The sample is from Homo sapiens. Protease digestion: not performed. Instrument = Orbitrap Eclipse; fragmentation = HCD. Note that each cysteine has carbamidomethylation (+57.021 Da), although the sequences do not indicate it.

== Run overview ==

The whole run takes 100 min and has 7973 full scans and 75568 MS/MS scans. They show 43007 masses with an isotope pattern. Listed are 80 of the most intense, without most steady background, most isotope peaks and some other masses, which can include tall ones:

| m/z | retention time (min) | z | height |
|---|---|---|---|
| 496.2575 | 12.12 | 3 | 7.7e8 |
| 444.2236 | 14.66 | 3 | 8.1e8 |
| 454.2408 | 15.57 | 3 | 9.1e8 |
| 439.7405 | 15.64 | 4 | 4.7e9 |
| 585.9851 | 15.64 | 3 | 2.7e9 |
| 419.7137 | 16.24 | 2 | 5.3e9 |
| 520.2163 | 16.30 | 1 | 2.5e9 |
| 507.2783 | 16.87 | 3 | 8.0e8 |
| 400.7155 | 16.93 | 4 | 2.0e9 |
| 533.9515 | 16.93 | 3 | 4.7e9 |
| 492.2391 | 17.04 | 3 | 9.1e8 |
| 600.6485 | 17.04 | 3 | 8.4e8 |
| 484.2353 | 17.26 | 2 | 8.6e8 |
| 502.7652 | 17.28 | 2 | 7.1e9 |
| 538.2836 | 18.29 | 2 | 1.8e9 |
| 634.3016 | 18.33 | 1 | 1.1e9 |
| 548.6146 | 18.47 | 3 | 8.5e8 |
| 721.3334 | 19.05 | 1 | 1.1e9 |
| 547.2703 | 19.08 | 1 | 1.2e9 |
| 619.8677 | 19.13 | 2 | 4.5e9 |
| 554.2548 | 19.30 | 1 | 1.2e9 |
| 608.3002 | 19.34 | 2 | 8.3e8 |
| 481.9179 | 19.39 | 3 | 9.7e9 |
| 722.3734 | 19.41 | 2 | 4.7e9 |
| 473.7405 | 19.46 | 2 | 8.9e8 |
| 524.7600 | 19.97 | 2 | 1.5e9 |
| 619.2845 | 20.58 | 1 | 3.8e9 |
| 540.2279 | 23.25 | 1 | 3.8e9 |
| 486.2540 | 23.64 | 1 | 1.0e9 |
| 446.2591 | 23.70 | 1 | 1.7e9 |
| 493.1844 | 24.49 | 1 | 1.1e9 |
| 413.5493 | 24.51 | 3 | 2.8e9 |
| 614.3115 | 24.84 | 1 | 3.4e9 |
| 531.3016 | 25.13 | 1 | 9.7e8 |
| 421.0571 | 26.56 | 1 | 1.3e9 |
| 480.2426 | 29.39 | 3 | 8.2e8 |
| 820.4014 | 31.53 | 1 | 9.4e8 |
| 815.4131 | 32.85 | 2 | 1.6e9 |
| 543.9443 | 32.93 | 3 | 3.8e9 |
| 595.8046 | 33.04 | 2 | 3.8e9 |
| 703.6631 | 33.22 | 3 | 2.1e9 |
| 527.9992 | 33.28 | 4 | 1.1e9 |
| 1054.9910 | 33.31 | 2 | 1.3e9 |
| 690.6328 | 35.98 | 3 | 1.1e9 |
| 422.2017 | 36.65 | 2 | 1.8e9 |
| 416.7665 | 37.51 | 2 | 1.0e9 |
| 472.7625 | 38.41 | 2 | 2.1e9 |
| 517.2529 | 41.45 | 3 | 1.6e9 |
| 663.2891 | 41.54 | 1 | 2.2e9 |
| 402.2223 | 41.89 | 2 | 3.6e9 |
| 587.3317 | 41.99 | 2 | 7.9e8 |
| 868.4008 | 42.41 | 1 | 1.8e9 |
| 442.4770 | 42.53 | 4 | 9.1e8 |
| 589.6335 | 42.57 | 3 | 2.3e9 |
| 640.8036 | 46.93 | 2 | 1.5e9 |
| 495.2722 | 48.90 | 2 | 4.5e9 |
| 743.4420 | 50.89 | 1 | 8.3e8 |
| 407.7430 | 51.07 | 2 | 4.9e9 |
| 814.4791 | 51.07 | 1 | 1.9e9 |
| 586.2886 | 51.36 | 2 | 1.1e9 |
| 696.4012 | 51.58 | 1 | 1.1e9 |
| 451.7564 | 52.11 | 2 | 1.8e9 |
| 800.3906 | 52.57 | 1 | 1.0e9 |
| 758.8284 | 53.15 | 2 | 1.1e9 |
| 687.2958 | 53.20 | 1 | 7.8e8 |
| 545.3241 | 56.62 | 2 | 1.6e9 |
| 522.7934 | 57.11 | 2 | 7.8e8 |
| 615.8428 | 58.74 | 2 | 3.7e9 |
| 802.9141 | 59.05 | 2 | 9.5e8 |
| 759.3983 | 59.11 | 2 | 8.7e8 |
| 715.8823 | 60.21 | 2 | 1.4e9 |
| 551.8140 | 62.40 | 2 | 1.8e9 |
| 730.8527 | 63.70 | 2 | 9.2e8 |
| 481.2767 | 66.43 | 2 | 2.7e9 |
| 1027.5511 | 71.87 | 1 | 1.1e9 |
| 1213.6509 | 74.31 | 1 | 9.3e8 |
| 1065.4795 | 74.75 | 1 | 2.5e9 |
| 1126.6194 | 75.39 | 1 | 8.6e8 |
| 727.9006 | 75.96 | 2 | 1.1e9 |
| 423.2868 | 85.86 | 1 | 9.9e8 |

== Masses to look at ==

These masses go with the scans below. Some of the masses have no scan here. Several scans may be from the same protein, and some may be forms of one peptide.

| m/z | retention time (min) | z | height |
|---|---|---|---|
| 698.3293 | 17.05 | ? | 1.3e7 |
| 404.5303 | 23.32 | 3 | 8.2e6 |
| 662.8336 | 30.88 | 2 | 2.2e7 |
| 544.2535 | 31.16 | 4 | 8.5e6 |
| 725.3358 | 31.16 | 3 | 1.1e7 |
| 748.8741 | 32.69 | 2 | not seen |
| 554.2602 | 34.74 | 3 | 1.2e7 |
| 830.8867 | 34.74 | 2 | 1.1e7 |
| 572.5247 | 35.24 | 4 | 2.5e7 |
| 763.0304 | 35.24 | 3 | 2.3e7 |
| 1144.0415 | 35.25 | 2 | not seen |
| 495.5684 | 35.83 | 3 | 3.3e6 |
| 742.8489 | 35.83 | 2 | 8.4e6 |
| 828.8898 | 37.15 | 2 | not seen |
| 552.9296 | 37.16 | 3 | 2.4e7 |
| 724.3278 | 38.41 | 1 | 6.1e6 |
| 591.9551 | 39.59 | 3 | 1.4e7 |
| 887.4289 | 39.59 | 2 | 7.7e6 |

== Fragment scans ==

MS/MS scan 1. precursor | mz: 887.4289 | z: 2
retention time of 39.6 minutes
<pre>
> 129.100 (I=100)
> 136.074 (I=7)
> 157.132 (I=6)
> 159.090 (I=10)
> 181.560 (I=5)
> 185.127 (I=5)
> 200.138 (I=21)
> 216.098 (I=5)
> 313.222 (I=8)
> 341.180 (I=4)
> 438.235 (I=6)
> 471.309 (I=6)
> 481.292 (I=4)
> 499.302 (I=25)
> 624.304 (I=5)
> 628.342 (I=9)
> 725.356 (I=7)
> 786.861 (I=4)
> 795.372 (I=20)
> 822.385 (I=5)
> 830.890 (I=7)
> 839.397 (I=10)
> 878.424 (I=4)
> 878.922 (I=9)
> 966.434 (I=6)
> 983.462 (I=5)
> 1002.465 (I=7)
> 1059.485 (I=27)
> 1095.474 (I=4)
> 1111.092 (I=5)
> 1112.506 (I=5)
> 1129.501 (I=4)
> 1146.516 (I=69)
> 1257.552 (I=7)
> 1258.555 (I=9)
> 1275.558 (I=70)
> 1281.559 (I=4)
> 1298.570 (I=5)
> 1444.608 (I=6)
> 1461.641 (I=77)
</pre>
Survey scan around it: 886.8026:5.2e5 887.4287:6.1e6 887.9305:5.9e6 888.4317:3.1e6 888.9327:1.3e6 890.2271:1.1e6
Candidate sequences:
- LAKWESGYNTRATNY | 0.99
What each peak is: 624.304 is y5; 725.356 is y6 +T; 839.397 is y7 +N; 1002.465 is y8 +Y; 1059.485 is y9 +G; 1146.516 is y10 +S; 1275.558 is y11 +E; 1461.641 is y12 +W; 795.372 is y13²⁺ +K; 830.890 is y14²⁺ +A; 185.127 is b2 +LA; 313.222 is b3 +K; 499.302 is b4 +W; 628.342 is b5 +E; 822.385 is y7-NH3; 1129.501 is y10-NH3; 1257.552 is y11-H2O; 1444.608 is y12-NH3; 786.861 is y13-NH3²⁺; 481.292 is b4-H2O; 157.132 is a2; 471.309 is a4; 878.424 is prec-H2O²⁺; 878.922 is prec-NH3²⁺; 200.138 is internal AK; 216.098 is internal NT; 136.074 is imm Y; 159.090 is imm W; 1258.555 is y11-H2O iso1

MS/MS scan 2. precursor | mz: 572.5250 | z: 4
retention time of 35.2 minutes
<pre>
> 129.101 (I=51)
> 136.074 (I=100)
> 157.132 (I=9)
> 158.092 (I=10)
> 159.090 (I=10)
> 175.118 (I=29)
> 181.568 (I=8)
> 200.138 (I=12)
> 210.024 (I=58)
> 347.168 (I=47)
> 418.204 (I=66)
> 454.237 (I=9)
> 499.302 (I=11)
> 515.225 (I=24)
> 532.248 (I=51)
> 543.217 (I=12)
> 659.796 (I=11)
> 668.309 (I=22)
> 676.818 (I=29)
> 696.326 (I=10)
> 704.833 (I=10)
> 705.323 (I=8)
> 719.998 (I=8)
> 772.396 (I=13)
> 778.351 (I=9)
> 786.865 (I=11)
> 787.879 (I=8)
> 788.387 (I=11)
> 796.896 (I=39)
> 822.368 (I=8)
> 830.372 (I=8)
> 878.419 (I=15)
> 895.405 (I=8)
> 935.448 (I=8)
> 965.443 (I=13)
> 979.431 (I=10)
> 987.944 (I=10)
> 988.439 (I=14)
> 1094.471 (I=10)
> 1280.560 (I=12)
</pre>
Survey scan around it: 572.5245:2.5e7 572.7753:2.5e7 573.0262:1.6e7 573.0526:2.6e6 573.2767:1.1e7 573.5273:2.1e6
Candidate sequences:
- LAKWESGYNTRATNYNAGDR | 0.99
What each peak is: 175.118 is y1 +R; 347.168 is y3 +GD; 418.204 is y4 +A; 532.248 is y5 +N; 676.818 is y12²⁺; 786.865 is y14²⁺ +GY; 830.372 is y15²⁺ +S; 987.944 is y17²⁺ +WE; 499.302 is b4; 772.396 is b7 +ESG; 935.448 is b8 +Y; 796.896 is b14²⁺; 878.419 is b15²⁺ +Y; 158.092 is y1-NH3; 515.225 is y5-NH3; 668.309 is y12-NH3²⁺; 778.351 is y14-NH3²⁺; 979.431 is y17-NH3²⁺; 787.879 is b14-H2O²⁺; 788.387 is b14-NH3²⁺; 157.132 is a2; 200.138 is internal AK; 136.074 is imm Y; 159.090 is imm W; 988.439 is y17²⁺ iso1

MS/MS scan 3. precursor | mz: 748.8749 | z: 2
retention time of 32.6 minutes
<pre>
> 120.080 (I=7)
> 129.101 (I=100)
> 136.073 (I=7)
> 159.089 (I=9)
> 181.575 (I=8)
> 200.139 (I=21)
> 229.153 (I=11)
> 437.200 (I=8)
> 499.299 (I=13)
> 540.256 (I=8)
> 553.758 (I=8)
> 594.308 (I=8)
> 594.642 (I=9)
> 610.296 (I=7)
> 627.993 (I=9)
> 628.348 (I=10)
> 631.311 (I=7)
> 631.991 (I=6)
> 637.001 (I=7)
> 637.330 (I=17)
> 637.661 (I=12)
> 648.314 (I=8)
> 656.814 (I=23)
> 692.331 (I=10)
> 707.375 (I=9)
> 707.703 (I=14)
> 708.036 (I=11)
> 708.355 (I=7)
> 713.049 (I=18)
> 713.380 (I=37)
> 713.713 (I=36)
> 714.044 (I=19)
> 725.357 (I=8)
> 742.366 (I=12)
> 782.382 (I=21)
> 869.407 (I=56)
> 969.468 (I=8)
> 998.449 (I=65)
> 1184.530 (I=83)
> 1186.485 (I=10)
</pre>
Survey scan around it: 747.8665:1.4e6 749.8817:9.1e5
Compared with scan 1, this peptide measures about 277.11 Da lighter. Shared peaks include scan 1's b4 and b5. Shifted by that mass: scan 1's y8 to 725.357 (y6 here), y9 to 782.382 (y7 here), y10 to 869.407 (y8 here), y11 to 998.449 (y9 here), y12 to 1184.530 (y10 here).
Candidate sequences:
- LAKWESGYNTRAT | 0.99
What each peak is: 725.357 is y6; 782.382 is y7 +G; 869.407 is y8 +S; 998.449 is y9 +E; 1184.530 is y10 +W; 656.814 is y11²⁺ +K; 692.331 is y12²⁺ +A; 499.299 is b4; 628.348 is b5 +E; 648.314 is y11-NH3²⁺; 200.139 is internal AK; 136.073 is imm Y; 159.089 is imm W

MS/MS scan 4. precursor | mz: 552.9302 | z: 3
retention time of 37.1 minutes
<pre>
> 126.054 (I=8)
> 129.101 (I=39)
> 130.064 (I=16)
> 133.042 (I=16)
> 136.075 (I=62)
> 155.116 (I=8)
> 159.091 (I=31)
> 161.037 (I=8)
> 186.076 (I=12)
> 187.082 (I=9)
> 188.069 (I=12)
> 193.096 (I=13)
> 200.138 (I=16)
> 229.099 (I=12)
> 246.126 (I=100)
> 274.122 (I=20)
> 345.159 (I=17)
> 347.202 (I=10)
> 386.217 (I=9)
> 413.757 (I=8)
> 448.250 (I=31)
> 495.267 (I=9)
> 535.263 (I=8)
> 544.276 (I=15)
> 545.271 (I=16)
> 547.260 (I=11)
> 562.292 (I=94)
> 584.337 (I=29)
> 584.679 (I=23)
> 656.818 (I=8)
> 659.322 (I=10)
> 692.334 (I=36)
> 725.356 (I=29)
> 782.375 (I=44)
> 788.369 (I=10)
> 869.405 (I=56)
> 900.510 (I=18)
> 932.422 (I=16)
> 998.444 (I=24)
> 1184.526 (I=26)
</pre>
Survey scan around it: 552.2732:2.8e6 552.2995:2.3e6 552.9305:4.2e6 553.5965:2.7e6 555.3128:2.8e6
Against scan 3, the neutral mass is about 160.03 Da heavier. Shared peaks include that scan's y6, y7, y8, y9, y10, y11²⁺ and y12²⁺. Moved by the same mass: scan 3's b4 to 659.322 (b5 here), b5 to 788.369 (b6 here).
Candidate sequences:
- CLAKWESGYNTRAT | 0.99
What each peak is: 347.202 is y3 +RAT; 448.250 is y4 +T; 562.292 is y5 +N; 725.356 is y6 +Y; 782.375 is y7 +G; 869.405 is y8 +S; 998.444 is y9 +E; 1184.526 is y10 +W; 656.818 is y11²⁺ +K; 692.334 is y12²⁺ +A; 274.122 is b2 +CL; 345.159 is b3 +A; 659.322 is b5 +KW; 788.369 is b6 +E; 932.422 is b8 +SG; 544.276 is y5-H2O; 545.271 is y5-NH3; 133.042 is a1; 246.126 is a2; 547.260 is prec-NH3³⁺; 200.138 is internal AK; 386.217 is internal AKW; 535.263 is internal YNTR; 136.075 is imm Y; 159.091 is imm W

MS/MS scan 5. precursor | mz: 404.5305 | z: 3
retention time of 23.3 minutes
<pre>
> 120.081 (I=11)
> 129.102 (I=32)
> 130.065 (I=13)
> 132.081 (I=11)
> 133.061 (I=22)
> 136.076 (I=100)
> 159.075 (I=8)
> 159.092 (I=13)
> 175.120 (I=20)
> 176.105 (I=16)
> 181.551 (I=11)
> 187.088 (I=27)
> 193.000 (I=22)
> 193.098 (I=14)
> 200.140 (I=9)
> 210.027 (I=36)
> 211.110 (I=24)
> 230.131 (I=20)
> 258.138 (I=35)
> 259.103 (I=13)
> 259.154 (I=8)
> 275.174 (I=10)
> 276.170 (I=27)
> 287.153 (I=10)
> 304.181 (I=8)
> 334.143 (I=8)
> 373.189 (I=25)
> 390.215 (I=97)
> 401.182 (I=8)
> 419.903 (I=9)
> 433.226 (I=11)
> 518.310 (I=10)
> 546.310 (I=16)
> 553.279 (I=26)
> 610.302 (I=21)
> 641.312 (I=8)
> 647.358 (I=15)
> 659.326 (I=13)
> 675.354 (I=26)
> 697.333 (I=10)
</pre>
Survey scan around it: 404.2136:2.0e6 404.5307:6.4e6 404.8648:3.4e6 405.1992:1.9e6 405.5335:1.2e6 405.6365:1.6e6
Candidate sequences:
- AKWESGYNTR | 0.99
What each peak is: 175.120 is y1 +R; 276.170 is y2 +T; 390.215 is y3 +N; 553.279 is y4 +Y; 610.302 is y5 +G; 697.333 is y6 +S; 200.140 is b2 +AK; 258.138 is b4²⁺ +WE; 659.326 is b6 +SG; 373.189 is y3-NH3; 641.312 is b6-H2O; 136.076 is imm Y; 159.092 is imm W

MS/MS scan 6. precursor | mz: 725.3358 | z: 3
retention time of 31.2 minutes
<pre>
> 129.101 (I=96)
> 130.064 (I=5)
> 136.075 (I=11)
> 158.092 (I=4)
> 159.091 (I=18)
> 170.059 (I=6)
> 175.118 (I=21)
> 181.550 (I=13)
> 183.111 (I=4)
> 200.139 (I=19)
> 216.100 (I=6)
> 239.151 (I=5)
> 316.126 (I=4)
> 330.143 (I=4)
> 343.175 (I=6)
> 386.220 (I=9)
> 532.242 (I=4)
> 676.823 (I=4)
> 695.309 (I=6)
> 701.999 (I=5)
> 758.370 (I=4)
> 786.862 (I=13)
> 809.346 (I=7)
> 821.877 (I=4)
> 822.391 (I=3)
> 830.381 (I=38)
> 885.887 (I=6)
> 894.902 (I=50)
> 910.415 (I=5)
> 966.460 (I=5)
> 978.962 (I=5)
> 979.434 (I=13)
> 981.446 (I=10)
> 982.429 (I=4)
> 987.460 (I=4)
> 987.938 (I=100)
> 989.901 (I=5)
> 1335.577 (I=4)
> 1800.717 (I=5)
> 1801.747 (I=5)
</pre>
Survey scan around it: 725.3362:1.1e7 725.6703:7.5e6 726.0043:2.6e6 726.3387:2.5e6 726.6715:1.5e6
Against scan 2, this peptide measures about 113.09 Da lighter. The peaks in common include scan 2's y1, y5, y12²⁺, y14²⁺, y15²⁺ and y17²⁺. Shifted by that mass, divided by the ion's charge: scan 2's b4 to 386.220 (b3 here), b15²⁺ to 821.877 (b14²⁺ here).
Candidate sequences:
- AKWESGYNTRATNYNAGDR | 0.99
What each peak is: 175.118 is y1 +R; 532.242 is y5; 695.309 is y6 +Y; 809.346 is y7 +N; 910.415 is y8 +T; 981.446 is y9 +A; 676.823 is y12²⁺ +NTR; 786.862 is y14²⁺ +GY; 830.381 is y15²⁺ +S; 894.902 is y16²⁺ +E; 987.938 is y17²⁺ +W; 200.139 is b2 +AK; 386.220 is b3 +W; 822.391 is b7; 821.877 is b14²⁺; 158.092 is y1-NH3; 330.143 is y3-NH3; 885.887 is y16-H2O²⁺; 979.434 is y17-NH3²⁺; 183.111 is b2-NH3; 216.100 is internal NT; 136.075 is imm Y; 159.091 is imm W

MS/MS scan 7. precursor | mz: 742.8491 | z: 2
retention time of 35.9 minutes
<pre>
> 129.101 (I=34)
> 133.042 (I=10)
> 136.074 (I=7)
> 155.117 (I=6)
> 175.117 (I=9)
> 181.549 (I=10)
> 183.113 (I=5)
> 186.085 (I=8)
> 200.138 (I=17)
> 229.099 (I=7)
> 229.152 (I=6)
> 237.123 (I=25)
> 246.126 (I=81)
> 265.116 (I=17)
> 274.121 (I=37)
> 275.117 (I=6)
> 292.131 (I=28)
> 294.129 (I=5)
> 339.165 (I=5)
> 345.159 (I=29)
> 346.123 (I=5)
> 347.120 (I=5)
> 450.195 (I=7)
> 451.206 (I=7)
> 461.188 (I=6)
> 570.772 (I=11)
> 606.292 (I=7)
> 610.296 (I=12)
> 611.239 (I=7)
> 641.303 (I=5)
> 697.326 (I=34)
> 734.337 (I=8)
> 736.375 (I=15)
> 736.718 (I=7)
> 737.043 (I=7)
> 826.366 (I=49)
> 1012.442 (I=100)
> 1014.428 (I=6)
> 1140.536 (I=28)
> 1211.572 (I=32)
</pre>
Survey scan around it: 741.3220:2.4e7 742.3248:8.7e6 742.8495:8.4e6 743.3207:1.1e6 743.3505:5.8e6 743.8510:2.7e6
Relative to scan 4, the neutral mass is about 172.09 Da lighter. The peaks in common include scan 4's b2 and b3. Moved by the same mass: that scan's y3 to 175.117 (y1 here), y7 to 610.296 (y5 here), y8 to 697.326 (y6 here), y9 to 826.366 (y7 here), y10 to 1012.442 (y8 here).
Candidate sequences:
- CLAKWESGYNTR | 0.99
What each peak is: 175.117 is y1 +R; 610.296 is y5; 697.326 is y6 +S; 826.366 is y7 +E; 1012.442 is y8 +W; 1140.536 is y9 +K; 570.772 is y9²⁺; 1211.572 is y10 +A; 606.292 is y10²⁺; 274.121 is b2 +CL; 345.159 is b3 +A; 133.042 is a1; 246.126 is a2; 734.337 is prec-NH3²⁺; 200.138 is internal AK; 136.074 is imm Y

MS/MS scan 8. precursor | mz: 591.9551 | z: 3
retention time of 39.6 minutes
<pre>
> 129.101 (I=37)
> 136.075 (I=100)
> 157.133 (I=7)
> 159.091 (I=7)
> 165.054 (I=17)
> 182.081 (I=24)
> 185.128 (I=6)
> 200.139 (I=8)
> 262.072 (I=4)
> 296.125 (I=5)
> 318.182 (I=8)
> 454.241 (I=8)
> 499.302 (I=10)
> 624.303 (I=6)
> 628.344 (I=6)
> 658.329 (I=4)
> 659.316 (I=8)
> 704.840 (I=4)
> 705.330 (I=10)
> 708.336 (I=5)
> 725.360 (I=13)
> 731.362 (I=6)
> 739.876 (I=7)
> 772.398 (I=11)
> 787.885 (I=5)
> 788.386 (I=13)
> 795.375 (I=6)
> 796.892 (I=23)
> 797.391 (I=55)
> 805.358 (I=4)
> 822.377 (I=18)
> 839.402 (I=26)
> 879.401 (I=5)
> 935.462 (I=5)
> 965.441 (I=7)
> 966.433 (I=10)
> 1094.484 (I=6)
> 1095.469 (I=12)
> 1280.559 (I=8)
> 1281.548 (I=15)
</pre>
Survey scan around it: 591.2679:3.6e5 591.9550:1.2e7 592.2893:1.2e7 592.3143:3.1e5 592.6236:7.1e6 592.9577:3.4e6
Same neutral mass as scan 1, in a different charge state and at about the same time. The peaks in common include scan 1's b2, b4, b5, y5, y6, y7 and y13²⁺.
Candidate sequences:
- LAKWESGYNTRATNY | 0.99
What each peak is: 182.081 is y1 +Y; 296.125 is y2 +N; 624.303 is y5 +RAT; 725.360 is y6 +T; 839.402 is y7 +N; 795.375 is y13²⁺; 185.128 is b2 +LA; 499.302 is b4 +KW; 628.344 is b5 +E; 772.398 is b7 +SG; 935.462 is b8 +Y; 739.876 is b13²⁺; 796.892 is b14²⁺ +N; 708.336 is y6-NH3; 822.377 is y7-NH3; 731.362 is b13-NH3²⁺; 787.885 is b14-H2O²⁺; 788.386 is b14-NH3²⁺; 157.133 is a2; 200.139 is internal AK; 136.075 is imm Y; 159.091 is imm W

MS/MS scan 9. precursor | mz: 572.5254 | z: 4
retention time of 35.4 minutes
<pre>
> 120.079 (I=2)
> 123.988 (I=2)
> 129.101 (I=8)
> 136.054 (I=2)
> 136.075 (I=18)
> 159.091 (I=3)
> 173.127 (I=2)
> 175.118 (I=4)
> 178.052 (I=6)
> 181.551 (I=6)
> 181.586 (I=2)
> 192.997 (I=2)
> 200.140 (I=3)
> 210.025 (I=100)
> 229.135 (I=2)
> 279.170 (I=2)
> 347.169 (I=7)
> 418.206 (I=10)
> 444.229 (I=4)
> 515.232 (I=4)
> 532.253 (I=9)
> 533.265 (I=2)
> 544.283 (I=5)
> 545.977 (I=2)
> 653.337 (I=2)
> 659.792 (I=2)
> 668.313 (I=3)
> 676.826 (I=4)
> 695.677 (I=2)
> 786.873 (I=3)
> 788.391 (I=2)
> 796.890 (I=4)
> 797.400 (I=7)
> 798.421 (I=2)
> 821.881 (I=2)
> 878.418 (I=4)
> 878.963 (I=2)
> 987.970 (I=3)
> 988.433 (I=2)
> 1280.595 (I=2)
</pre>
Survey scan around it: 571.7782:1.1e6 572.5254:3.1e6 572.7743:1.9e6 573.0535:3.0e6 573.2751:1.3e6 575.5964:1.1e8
Same precursor as scan 2 and at about the same time. Recurring here: scan 2's b14²⁺, b15²⁺, y1, y3, y4, y5, y12²⁺ and y14²⁺.
Candidate sequences:
- LAKWESGYNTRATNYNAGDR | 0.90
What each peak is: 175.118 is y1 +R; 347.169 is y3 +GD; 418.206 is y4 +A; 532.253 is y5 +N; 676.826 is y12²⁺; 786.873 is y14²⁺ +GY; 796.890 is b14²⁺; 878.418 is b15²⁺ +Y; 668.313 is y12-NH3²⁺; 788.391 is b14-NH3²⁺; 136.075 is imm Y; 159.091 is imm W

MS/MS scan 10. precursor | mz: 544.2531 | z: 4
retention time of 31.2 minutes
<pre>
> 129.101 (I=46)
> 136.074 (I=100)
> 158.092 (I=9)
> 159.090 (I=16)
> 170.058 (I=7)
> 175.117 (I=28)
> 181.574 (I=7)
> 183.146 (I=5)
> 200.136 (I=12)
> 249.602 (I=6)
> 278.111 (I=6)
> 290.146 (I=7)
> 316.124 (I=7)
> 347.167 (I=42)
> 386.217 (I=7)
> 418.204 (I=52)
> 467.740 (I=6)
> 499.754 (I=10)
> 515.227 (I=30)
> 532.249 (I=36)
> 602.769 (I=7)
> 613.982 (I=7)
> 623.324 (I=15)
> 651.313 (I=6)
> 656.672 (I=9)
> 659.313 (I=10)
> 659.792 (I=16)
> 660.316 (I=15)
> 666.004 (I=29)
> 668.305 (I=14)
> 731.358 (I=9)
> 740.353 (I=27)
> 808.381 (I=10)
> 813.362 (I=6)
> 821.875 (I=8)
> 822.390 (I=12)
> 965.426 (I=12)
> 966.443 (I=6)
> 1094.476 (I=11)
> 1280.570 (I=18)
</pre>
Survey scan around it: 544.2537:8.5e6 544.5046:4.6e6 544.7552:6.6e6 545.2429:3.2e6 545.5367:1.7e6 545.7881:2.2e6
The same neutral mass as scan 6, in a different charge state and at about the same time. Shared peaks include scan 6's b2, b3, b7, b14²⁺, y1 and y5.
Candidate sequences:
- AKWESGYNTRATNYNAGDR | 0.99
What each peak is: 175.117 is y1 +R; 290.146 is y2 +D; 347.167 is y3 +G; 418.204 is y4 +A; 532.249 is y5 +N; 200.136 is b2 +AK; 386.217 is b3 +W; 659.313 is b6 +ESG; 822.390 is b7 +Y; 740.353 is b13²⁺; 821.875 is b14²⁺ +Y; 158.092 is y1-NH3; 515.227 is y5-NH3; 668.305 is y12-NH3²⁺; 731.358 is b13-H2O²⁺; 813.362 is b14-NH3²⁺; 278.111 is internal YN; 136.074 is imm Y; 159.090 is imm W

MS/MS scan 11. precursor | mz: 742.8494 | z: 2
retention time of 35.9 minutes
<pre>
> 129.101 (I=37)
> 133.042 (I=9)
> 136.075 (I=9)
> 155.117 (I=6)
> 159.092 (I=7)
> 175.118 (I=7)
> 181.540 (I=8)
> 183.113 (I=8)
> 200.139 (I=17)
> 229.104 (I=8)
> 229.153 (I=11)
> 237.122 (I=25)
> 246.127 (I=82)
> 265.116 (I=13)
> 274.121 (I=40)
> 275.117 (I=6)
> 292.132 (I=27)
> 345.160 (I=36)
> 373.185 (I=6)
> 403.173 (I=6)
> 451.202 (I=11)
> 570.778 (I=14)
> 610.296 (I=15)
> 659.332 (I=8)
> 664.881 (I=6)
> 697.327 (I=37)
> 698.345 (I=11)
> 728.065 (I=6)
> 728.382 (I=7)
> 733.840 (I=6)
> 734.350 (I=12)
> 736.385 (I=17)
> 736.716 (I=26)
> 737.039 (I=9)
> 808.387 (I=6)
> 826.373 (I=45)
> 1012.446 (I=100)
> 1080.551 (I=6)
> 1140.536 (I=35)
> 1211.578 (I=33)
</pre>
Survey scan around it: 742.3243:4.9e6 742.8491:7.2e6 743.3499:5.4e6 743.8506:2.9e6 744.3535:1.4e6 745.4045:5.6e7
The same precursor as scan 7 and at about the same time. The peaks in common include that scan's y1, y5, y6, y7, y8, y9, y9²⁺ and y10.
Candidate sequences:
- CLAKWESGYNTR | 0.99
What each peak is: 175.118 is y1 +R; 610.296 is y5; 697.327 is y6 +S; 826.373 is y7 +E; 1012.446 is y8 +W; 1140.536 is y9 +K; 570.778 is y9²⁺; 1211.578 is y10 +A; 274.121 is b2 +CL; 345.160 is b3 +A; 659.332 is b5 +KW; 373.185 is y3-NH3; 133.042 is a1; 246.127 is a2; 733.840 is prec-H2O²⁺; 734.350 is prec-NH3²⁺; 200.139 is internal AK; 136.075 is imm Y; 159.092 is imm W

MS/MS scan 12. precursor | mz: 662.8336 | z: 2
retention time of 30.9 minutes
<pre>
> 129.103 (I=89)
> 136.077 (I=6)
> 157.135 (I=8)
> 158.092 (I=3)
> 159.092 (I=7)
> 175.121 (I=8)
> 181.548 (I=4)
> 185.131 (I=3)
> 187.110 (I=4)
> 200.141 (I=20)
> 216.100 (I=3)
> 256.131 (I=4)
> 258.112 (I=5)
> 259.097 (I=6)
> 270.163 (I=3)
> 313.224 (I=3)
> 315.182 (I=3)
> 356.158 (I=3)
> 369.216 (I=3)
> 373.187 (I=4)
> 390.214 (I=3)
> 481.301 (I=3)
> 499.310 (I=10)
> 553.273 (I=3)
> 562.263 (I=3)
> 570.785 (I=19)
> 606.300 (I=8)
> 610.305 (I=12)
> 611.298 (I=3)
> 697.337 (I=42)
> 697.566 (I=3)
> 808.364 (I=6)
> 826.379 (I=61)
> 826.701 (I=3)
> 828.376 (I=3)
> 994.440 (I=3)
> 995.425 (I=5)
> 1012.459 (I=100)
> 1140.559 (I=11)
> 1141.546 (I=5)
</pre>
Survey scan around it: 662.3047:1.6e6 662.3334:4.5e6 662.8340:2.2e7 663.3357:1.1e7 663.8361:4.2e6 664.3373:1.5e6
Against scan 5, the neutral mass is about 113.08 Da heavier. Recurring here: scan 5's y1, y3, y4, y5 and y6. Shifted by that mass: that scan's b2 to 313.224 (b3 here).
Candidate sequences:
- LAKWESGYNTR | 0.99
What each peak is: 175.121 is y1 +R; 390.214 is y3 +NT; 553.273 is y4 +Y; 610.305 is y5 +G; 697.337 is y6 +S; 826.379 is y7 +E; 1012.459 is y8 +W; 1140.559 is y9 +K; 570.785 is y9²⁺; 606.300 is y10²⁺ +A; 185.131 is b2 +LA; 313.224 is b3 +K; 499.310 is b4 +W; 158.092 is y1-NH3; 373.187 is y3-NH3; 808.364 is y7-H2O; 994.440 is y8-H2O; 995.425 is y8-NH3; 562.263 is y9-NH3²⁺; 481.301 is b4-H2O; 157.135 is a2; 200.141 is internal AK; 216.100 is internal NT; 136.077 is imm Y; 159.092 is imm W

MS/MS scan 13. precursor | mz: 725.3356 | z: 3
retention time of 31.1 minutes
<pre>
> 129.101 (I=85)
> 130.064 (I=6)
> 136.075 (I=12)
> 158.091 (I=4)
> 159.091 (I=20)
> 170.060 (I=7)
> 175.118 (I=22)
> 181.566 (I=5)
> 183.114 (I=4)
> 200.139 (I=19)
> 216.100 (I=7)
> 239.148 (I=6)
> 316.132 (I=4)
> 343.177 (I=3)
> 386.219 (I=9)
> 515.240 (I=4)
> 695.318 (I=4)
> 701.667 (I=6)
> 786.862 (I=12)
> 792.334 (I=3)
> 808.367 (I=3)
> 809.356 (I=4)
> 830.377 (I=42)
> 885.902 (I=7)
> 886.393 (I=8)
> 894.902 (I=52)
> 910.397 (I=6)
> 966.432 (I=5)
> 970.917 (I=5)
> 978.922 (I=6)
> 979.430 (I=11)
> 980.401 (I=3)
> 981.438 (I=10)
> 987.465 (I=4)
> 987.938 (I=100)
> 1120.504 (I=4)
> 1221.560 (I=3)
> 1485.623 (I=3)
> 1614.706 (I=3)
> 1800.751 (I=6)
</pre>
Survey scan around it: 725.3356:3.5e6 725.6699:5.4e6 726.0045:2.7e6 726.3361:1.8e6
Same precursor as scan 6 and at about the same time. Shared peaks include scan 6's y6, y7, y8, y9, y14²⁺, y15²⁺, y16²⁺ and y17²⁺.
Candidate sequences:
- AKWESGYNTRATNYNAGDR | 0.99
What each peak is: 175.118 is y1 +R; 695.318 is y6; 809.356 is y7 +N; 910.397 is y8 +T; 981.438 is y9 +A; 786.862 is y14²⁺; 830.377 is y15²⁺ +S; 894.902 is y16²⁺ +E; 987.938 is y17²⁺ +W; 200.139 is b2 +AK; 386.219 is b3 +W; 158.091 is y1-NH3; 792.334 is y7-NH3; 1120.504 is y10-NH3; 1221.560 is y11-NH3; 885.902 is y16-H2O²⁺; 886.393 is y16-NH3²⁺; 978.922 is y17-H2O²⁺; 979.430 is y17-NH3²⁺; 183.114 is b2-NH3; 316.132 is internal WE; 136.075 is imm Y; 159.091 is imm W

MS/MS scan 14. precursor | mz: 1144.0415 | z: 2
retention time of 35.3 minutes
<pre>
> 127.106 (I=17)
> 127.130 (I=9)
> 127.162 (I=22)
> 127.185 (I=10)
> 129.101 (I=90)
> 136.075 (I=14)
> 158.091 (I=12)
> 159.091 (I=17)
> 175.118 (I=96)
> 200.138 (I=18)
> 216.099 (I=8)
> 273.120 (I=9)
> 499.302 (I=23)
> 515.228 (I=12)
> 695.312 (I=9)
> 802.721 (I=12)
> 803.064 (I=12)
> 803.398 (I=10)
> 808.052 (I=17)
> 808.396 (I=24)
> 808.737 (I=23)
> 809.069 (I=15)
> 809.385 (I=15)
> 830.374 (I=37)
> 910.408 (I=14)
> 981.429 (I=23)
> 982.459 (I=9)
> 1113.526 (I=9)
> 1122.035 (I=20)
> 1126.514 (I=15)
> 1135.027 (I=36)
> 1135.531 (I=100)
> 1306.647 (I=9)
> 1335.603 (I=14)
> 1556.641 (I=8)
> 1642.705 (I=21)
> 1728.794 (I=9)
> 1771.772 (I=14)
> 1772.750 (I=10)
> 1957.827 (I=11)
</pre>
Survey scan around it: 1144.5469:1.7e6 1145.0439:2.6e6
Same neutral mass as scan 2, at another charge and at about the same time. Shared peaks include scan 2's b4, y1 and y15²⁺.
Candidate sequences:
- LAKWESGYNTRATNYNAGDR | 0.90
What each peak is: 175.118 is y1 +R; 695.312 is y6; 910.408 is y8 +TN; 981.429 is y9 +A; 830.374 is y15²⁺; 499.302 is b4; 1306.647 is b11; 158.091 is y1-NH3; 273.120 is y2-NH3; 515.228 is y5-NH3; 1335.603 is y12-NH3; 1642.705 is y15-NH3; 1771.772 is y16-NH3; 1957.827 is y17-NH3; 1135.027 is prec-H2O²⁺; 1135.531 is prec-NH3²⁺; 200.138 is internal AK; 216.099 is internal NT; 136.075 is imm Y; 159.091 is imm W

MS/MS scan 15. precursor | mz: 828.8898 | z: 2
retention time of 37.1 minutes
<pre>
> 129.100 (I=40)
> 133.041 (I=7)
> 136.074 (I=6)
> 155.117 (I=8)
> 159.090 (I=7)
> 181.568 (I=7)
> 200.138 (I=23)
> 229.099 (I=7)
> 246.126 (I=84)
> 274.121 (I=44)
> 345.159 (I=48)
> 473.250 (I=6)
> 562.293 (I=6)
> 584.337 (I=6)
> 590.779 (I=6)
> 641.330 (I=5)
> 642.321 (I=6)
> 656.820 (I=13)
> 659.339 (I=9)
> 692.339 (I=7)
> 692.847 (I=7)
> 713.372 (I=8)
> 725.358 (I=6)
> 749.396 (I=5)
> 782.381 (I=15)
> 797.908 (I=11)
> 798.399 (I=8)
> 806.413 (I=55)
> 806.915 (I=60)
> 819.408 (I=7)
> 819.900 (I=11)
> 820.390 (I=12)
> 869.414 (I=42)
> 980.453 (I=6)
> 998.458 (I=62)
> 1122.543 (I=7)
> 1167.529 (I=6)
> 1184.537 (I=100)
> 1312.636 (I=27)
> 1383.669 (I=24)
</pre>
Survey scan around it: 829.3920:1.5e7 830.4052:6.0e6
Same neutral mass as scan 4, in a different charge state and at about the same time. Recurring here: that scan's y5, y6, y7, y8, y9, y10, y11²⁺ and y12²⁺.
Candidate sequences:
- CLAKWESGYNTRAT | 0.99
What each peak is: 562.293 is y5; 725.358 is y6 +Y; 782.381 is y7 +G; 869.414 is y8 +S; 998.458 is y9 +E; 1184.537 is y10 +W; 1312.636 is y11 +K; 656.820 is y11²⁺; 1383.669 is y12 +A; 692.339 is y12²⁺; 274.121 is b2 +CL; 345.159 is b3 +A; 473.250 is b4 +K; 659.339 is b5 +W; 980.453 is y9-H2O; 641.330 is b5-H2O; 133.041 is a1; 246.126 is a2; 819.900 is prec-H2O²⁺; 820.390 is prec-NH3²⁺; 200.138 is internal AK; 136.074 is imm Y; 159.090 is imm W

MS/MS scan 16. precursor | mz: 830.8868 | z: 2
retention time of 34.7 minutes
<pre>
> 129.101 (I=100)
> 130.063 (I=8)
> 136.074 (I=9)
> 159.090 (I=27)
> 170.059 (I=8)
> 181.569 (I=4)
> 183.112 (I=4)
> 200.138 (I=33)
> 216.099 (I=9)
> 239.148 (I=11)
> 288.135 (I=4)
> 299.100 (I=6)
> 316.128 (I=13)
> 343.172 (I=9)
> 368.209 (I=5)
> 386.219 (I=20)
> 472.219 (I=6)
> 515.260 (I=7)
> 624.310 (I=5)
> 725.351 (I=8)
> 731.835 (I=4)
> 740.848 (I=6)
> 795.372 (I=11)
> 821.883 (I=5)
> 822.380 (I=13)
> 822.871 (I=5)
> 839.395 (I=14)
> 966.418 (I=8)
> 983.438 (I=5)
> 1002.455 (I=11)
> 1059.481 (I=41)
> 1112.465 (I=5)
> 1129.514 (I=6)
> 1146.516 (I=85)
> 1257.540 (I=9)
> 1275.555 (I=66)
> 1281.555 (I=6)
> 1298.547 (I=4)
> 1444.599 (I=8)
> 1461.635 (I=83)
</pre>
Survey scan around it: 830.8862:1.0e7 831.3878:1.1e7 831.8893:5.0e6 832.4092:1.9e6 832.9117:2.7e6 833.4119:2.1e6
Compared with scan 1, the neutral mass is about 113.08 Da lighter. Shared peaks include scan 1's y6, y7, y8, y9, y10, y11, y12 and y13²⁺. Shifted by that mass: scan 1's b3 to 200.138 (b2 here), b4 to 386.219 (b3 here), b5 to 515.260 (b4 here).
Candidate sequences:
- AKWESGYNTRATNY | 0.99
What each peak is: 624.310 is y5; 725.351 is y6 +T; 839.395 is y7 +N; 1002.455 is y8 +Y; 1059.481 is y9 +G; 1146.516 is y10 +S; 1275.555 is y11 +E; 1461.635 is y12 +W; 795.372 is y13²⁺ +K; 200.138 is b2 +AK; 386.219 is b3 +W; 515.260 is b4 +E; 822.380 is b7 +SGY; 1257.540 is y11-H2O; 1444.599 is y12-NH3; 183.112 is b2-NH3; 368.209 is b3-H2O; 731.835 is b13-NH3²⁺; 821.883 is prec-H2O²⁺; 216.099 is internal NT; 288.135 is internal WE-CO; 316.128 is internal WE; 136.074 is imm Y; 159.090 is imm W

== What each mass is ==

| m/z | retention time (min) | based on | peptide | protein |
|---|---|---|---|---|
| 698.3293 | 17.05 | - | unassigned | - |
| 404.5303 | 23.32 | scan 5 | AKWESGYNTR | LYZ |
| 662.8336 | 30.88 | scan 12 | LAKWESGYNTR | LYZ |
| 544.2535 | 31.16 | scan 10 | AKWESGYNTRATNYNAGDR | LYZ |
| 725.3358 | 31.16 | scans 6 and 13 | AKWESGYNTRATNYNAGDR | LYZ |
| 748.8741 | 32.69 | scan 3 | LAKWESGYNTRAT | LYZ |
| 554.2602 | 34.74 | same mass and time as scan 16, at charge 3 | AKWESGYNTRATNY | LYZ |
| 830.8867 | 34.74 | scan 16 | AKWESGYNTRATNY | LYZ |
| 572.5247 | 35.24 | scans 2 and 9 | LAKWESGYNTRATNYNAGDR | LYZ |
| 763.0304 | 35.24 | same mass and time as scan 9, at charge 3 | LAKWESGYNTRATNYNAGDR | LYZ |
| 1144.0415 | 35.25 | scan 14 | LAKWESGYNTRATNYNAGDR | LYZ |
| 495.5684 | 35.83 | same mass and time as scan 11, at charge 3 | CLAKWESGYNTR | LYZ |
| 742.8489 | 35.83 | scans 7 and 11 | CLAKWESGYNTR | LYZ |
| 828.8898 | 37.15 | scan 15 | CLAKWESGYNTRAT | LYZ |
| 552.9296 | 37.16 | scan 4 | CLAKWESGYNTRAT | LYZ |
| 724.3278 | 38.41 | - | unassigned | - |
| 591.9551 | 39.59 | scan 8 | LAKWESGYNTRATNY | LYZ |
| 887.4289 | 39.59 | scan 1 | LAKWESGYNTRATNY | LYZ |

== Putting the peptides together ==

- Scans 1, 2, 3, 4, 5, 6, 7, 8, 9, 10, 11, 12, 13, 14, 15 and 16: 9 peptides of Lysozyme C (LYZ, P61626). These scans cover residues 48-68 of its 148 residues.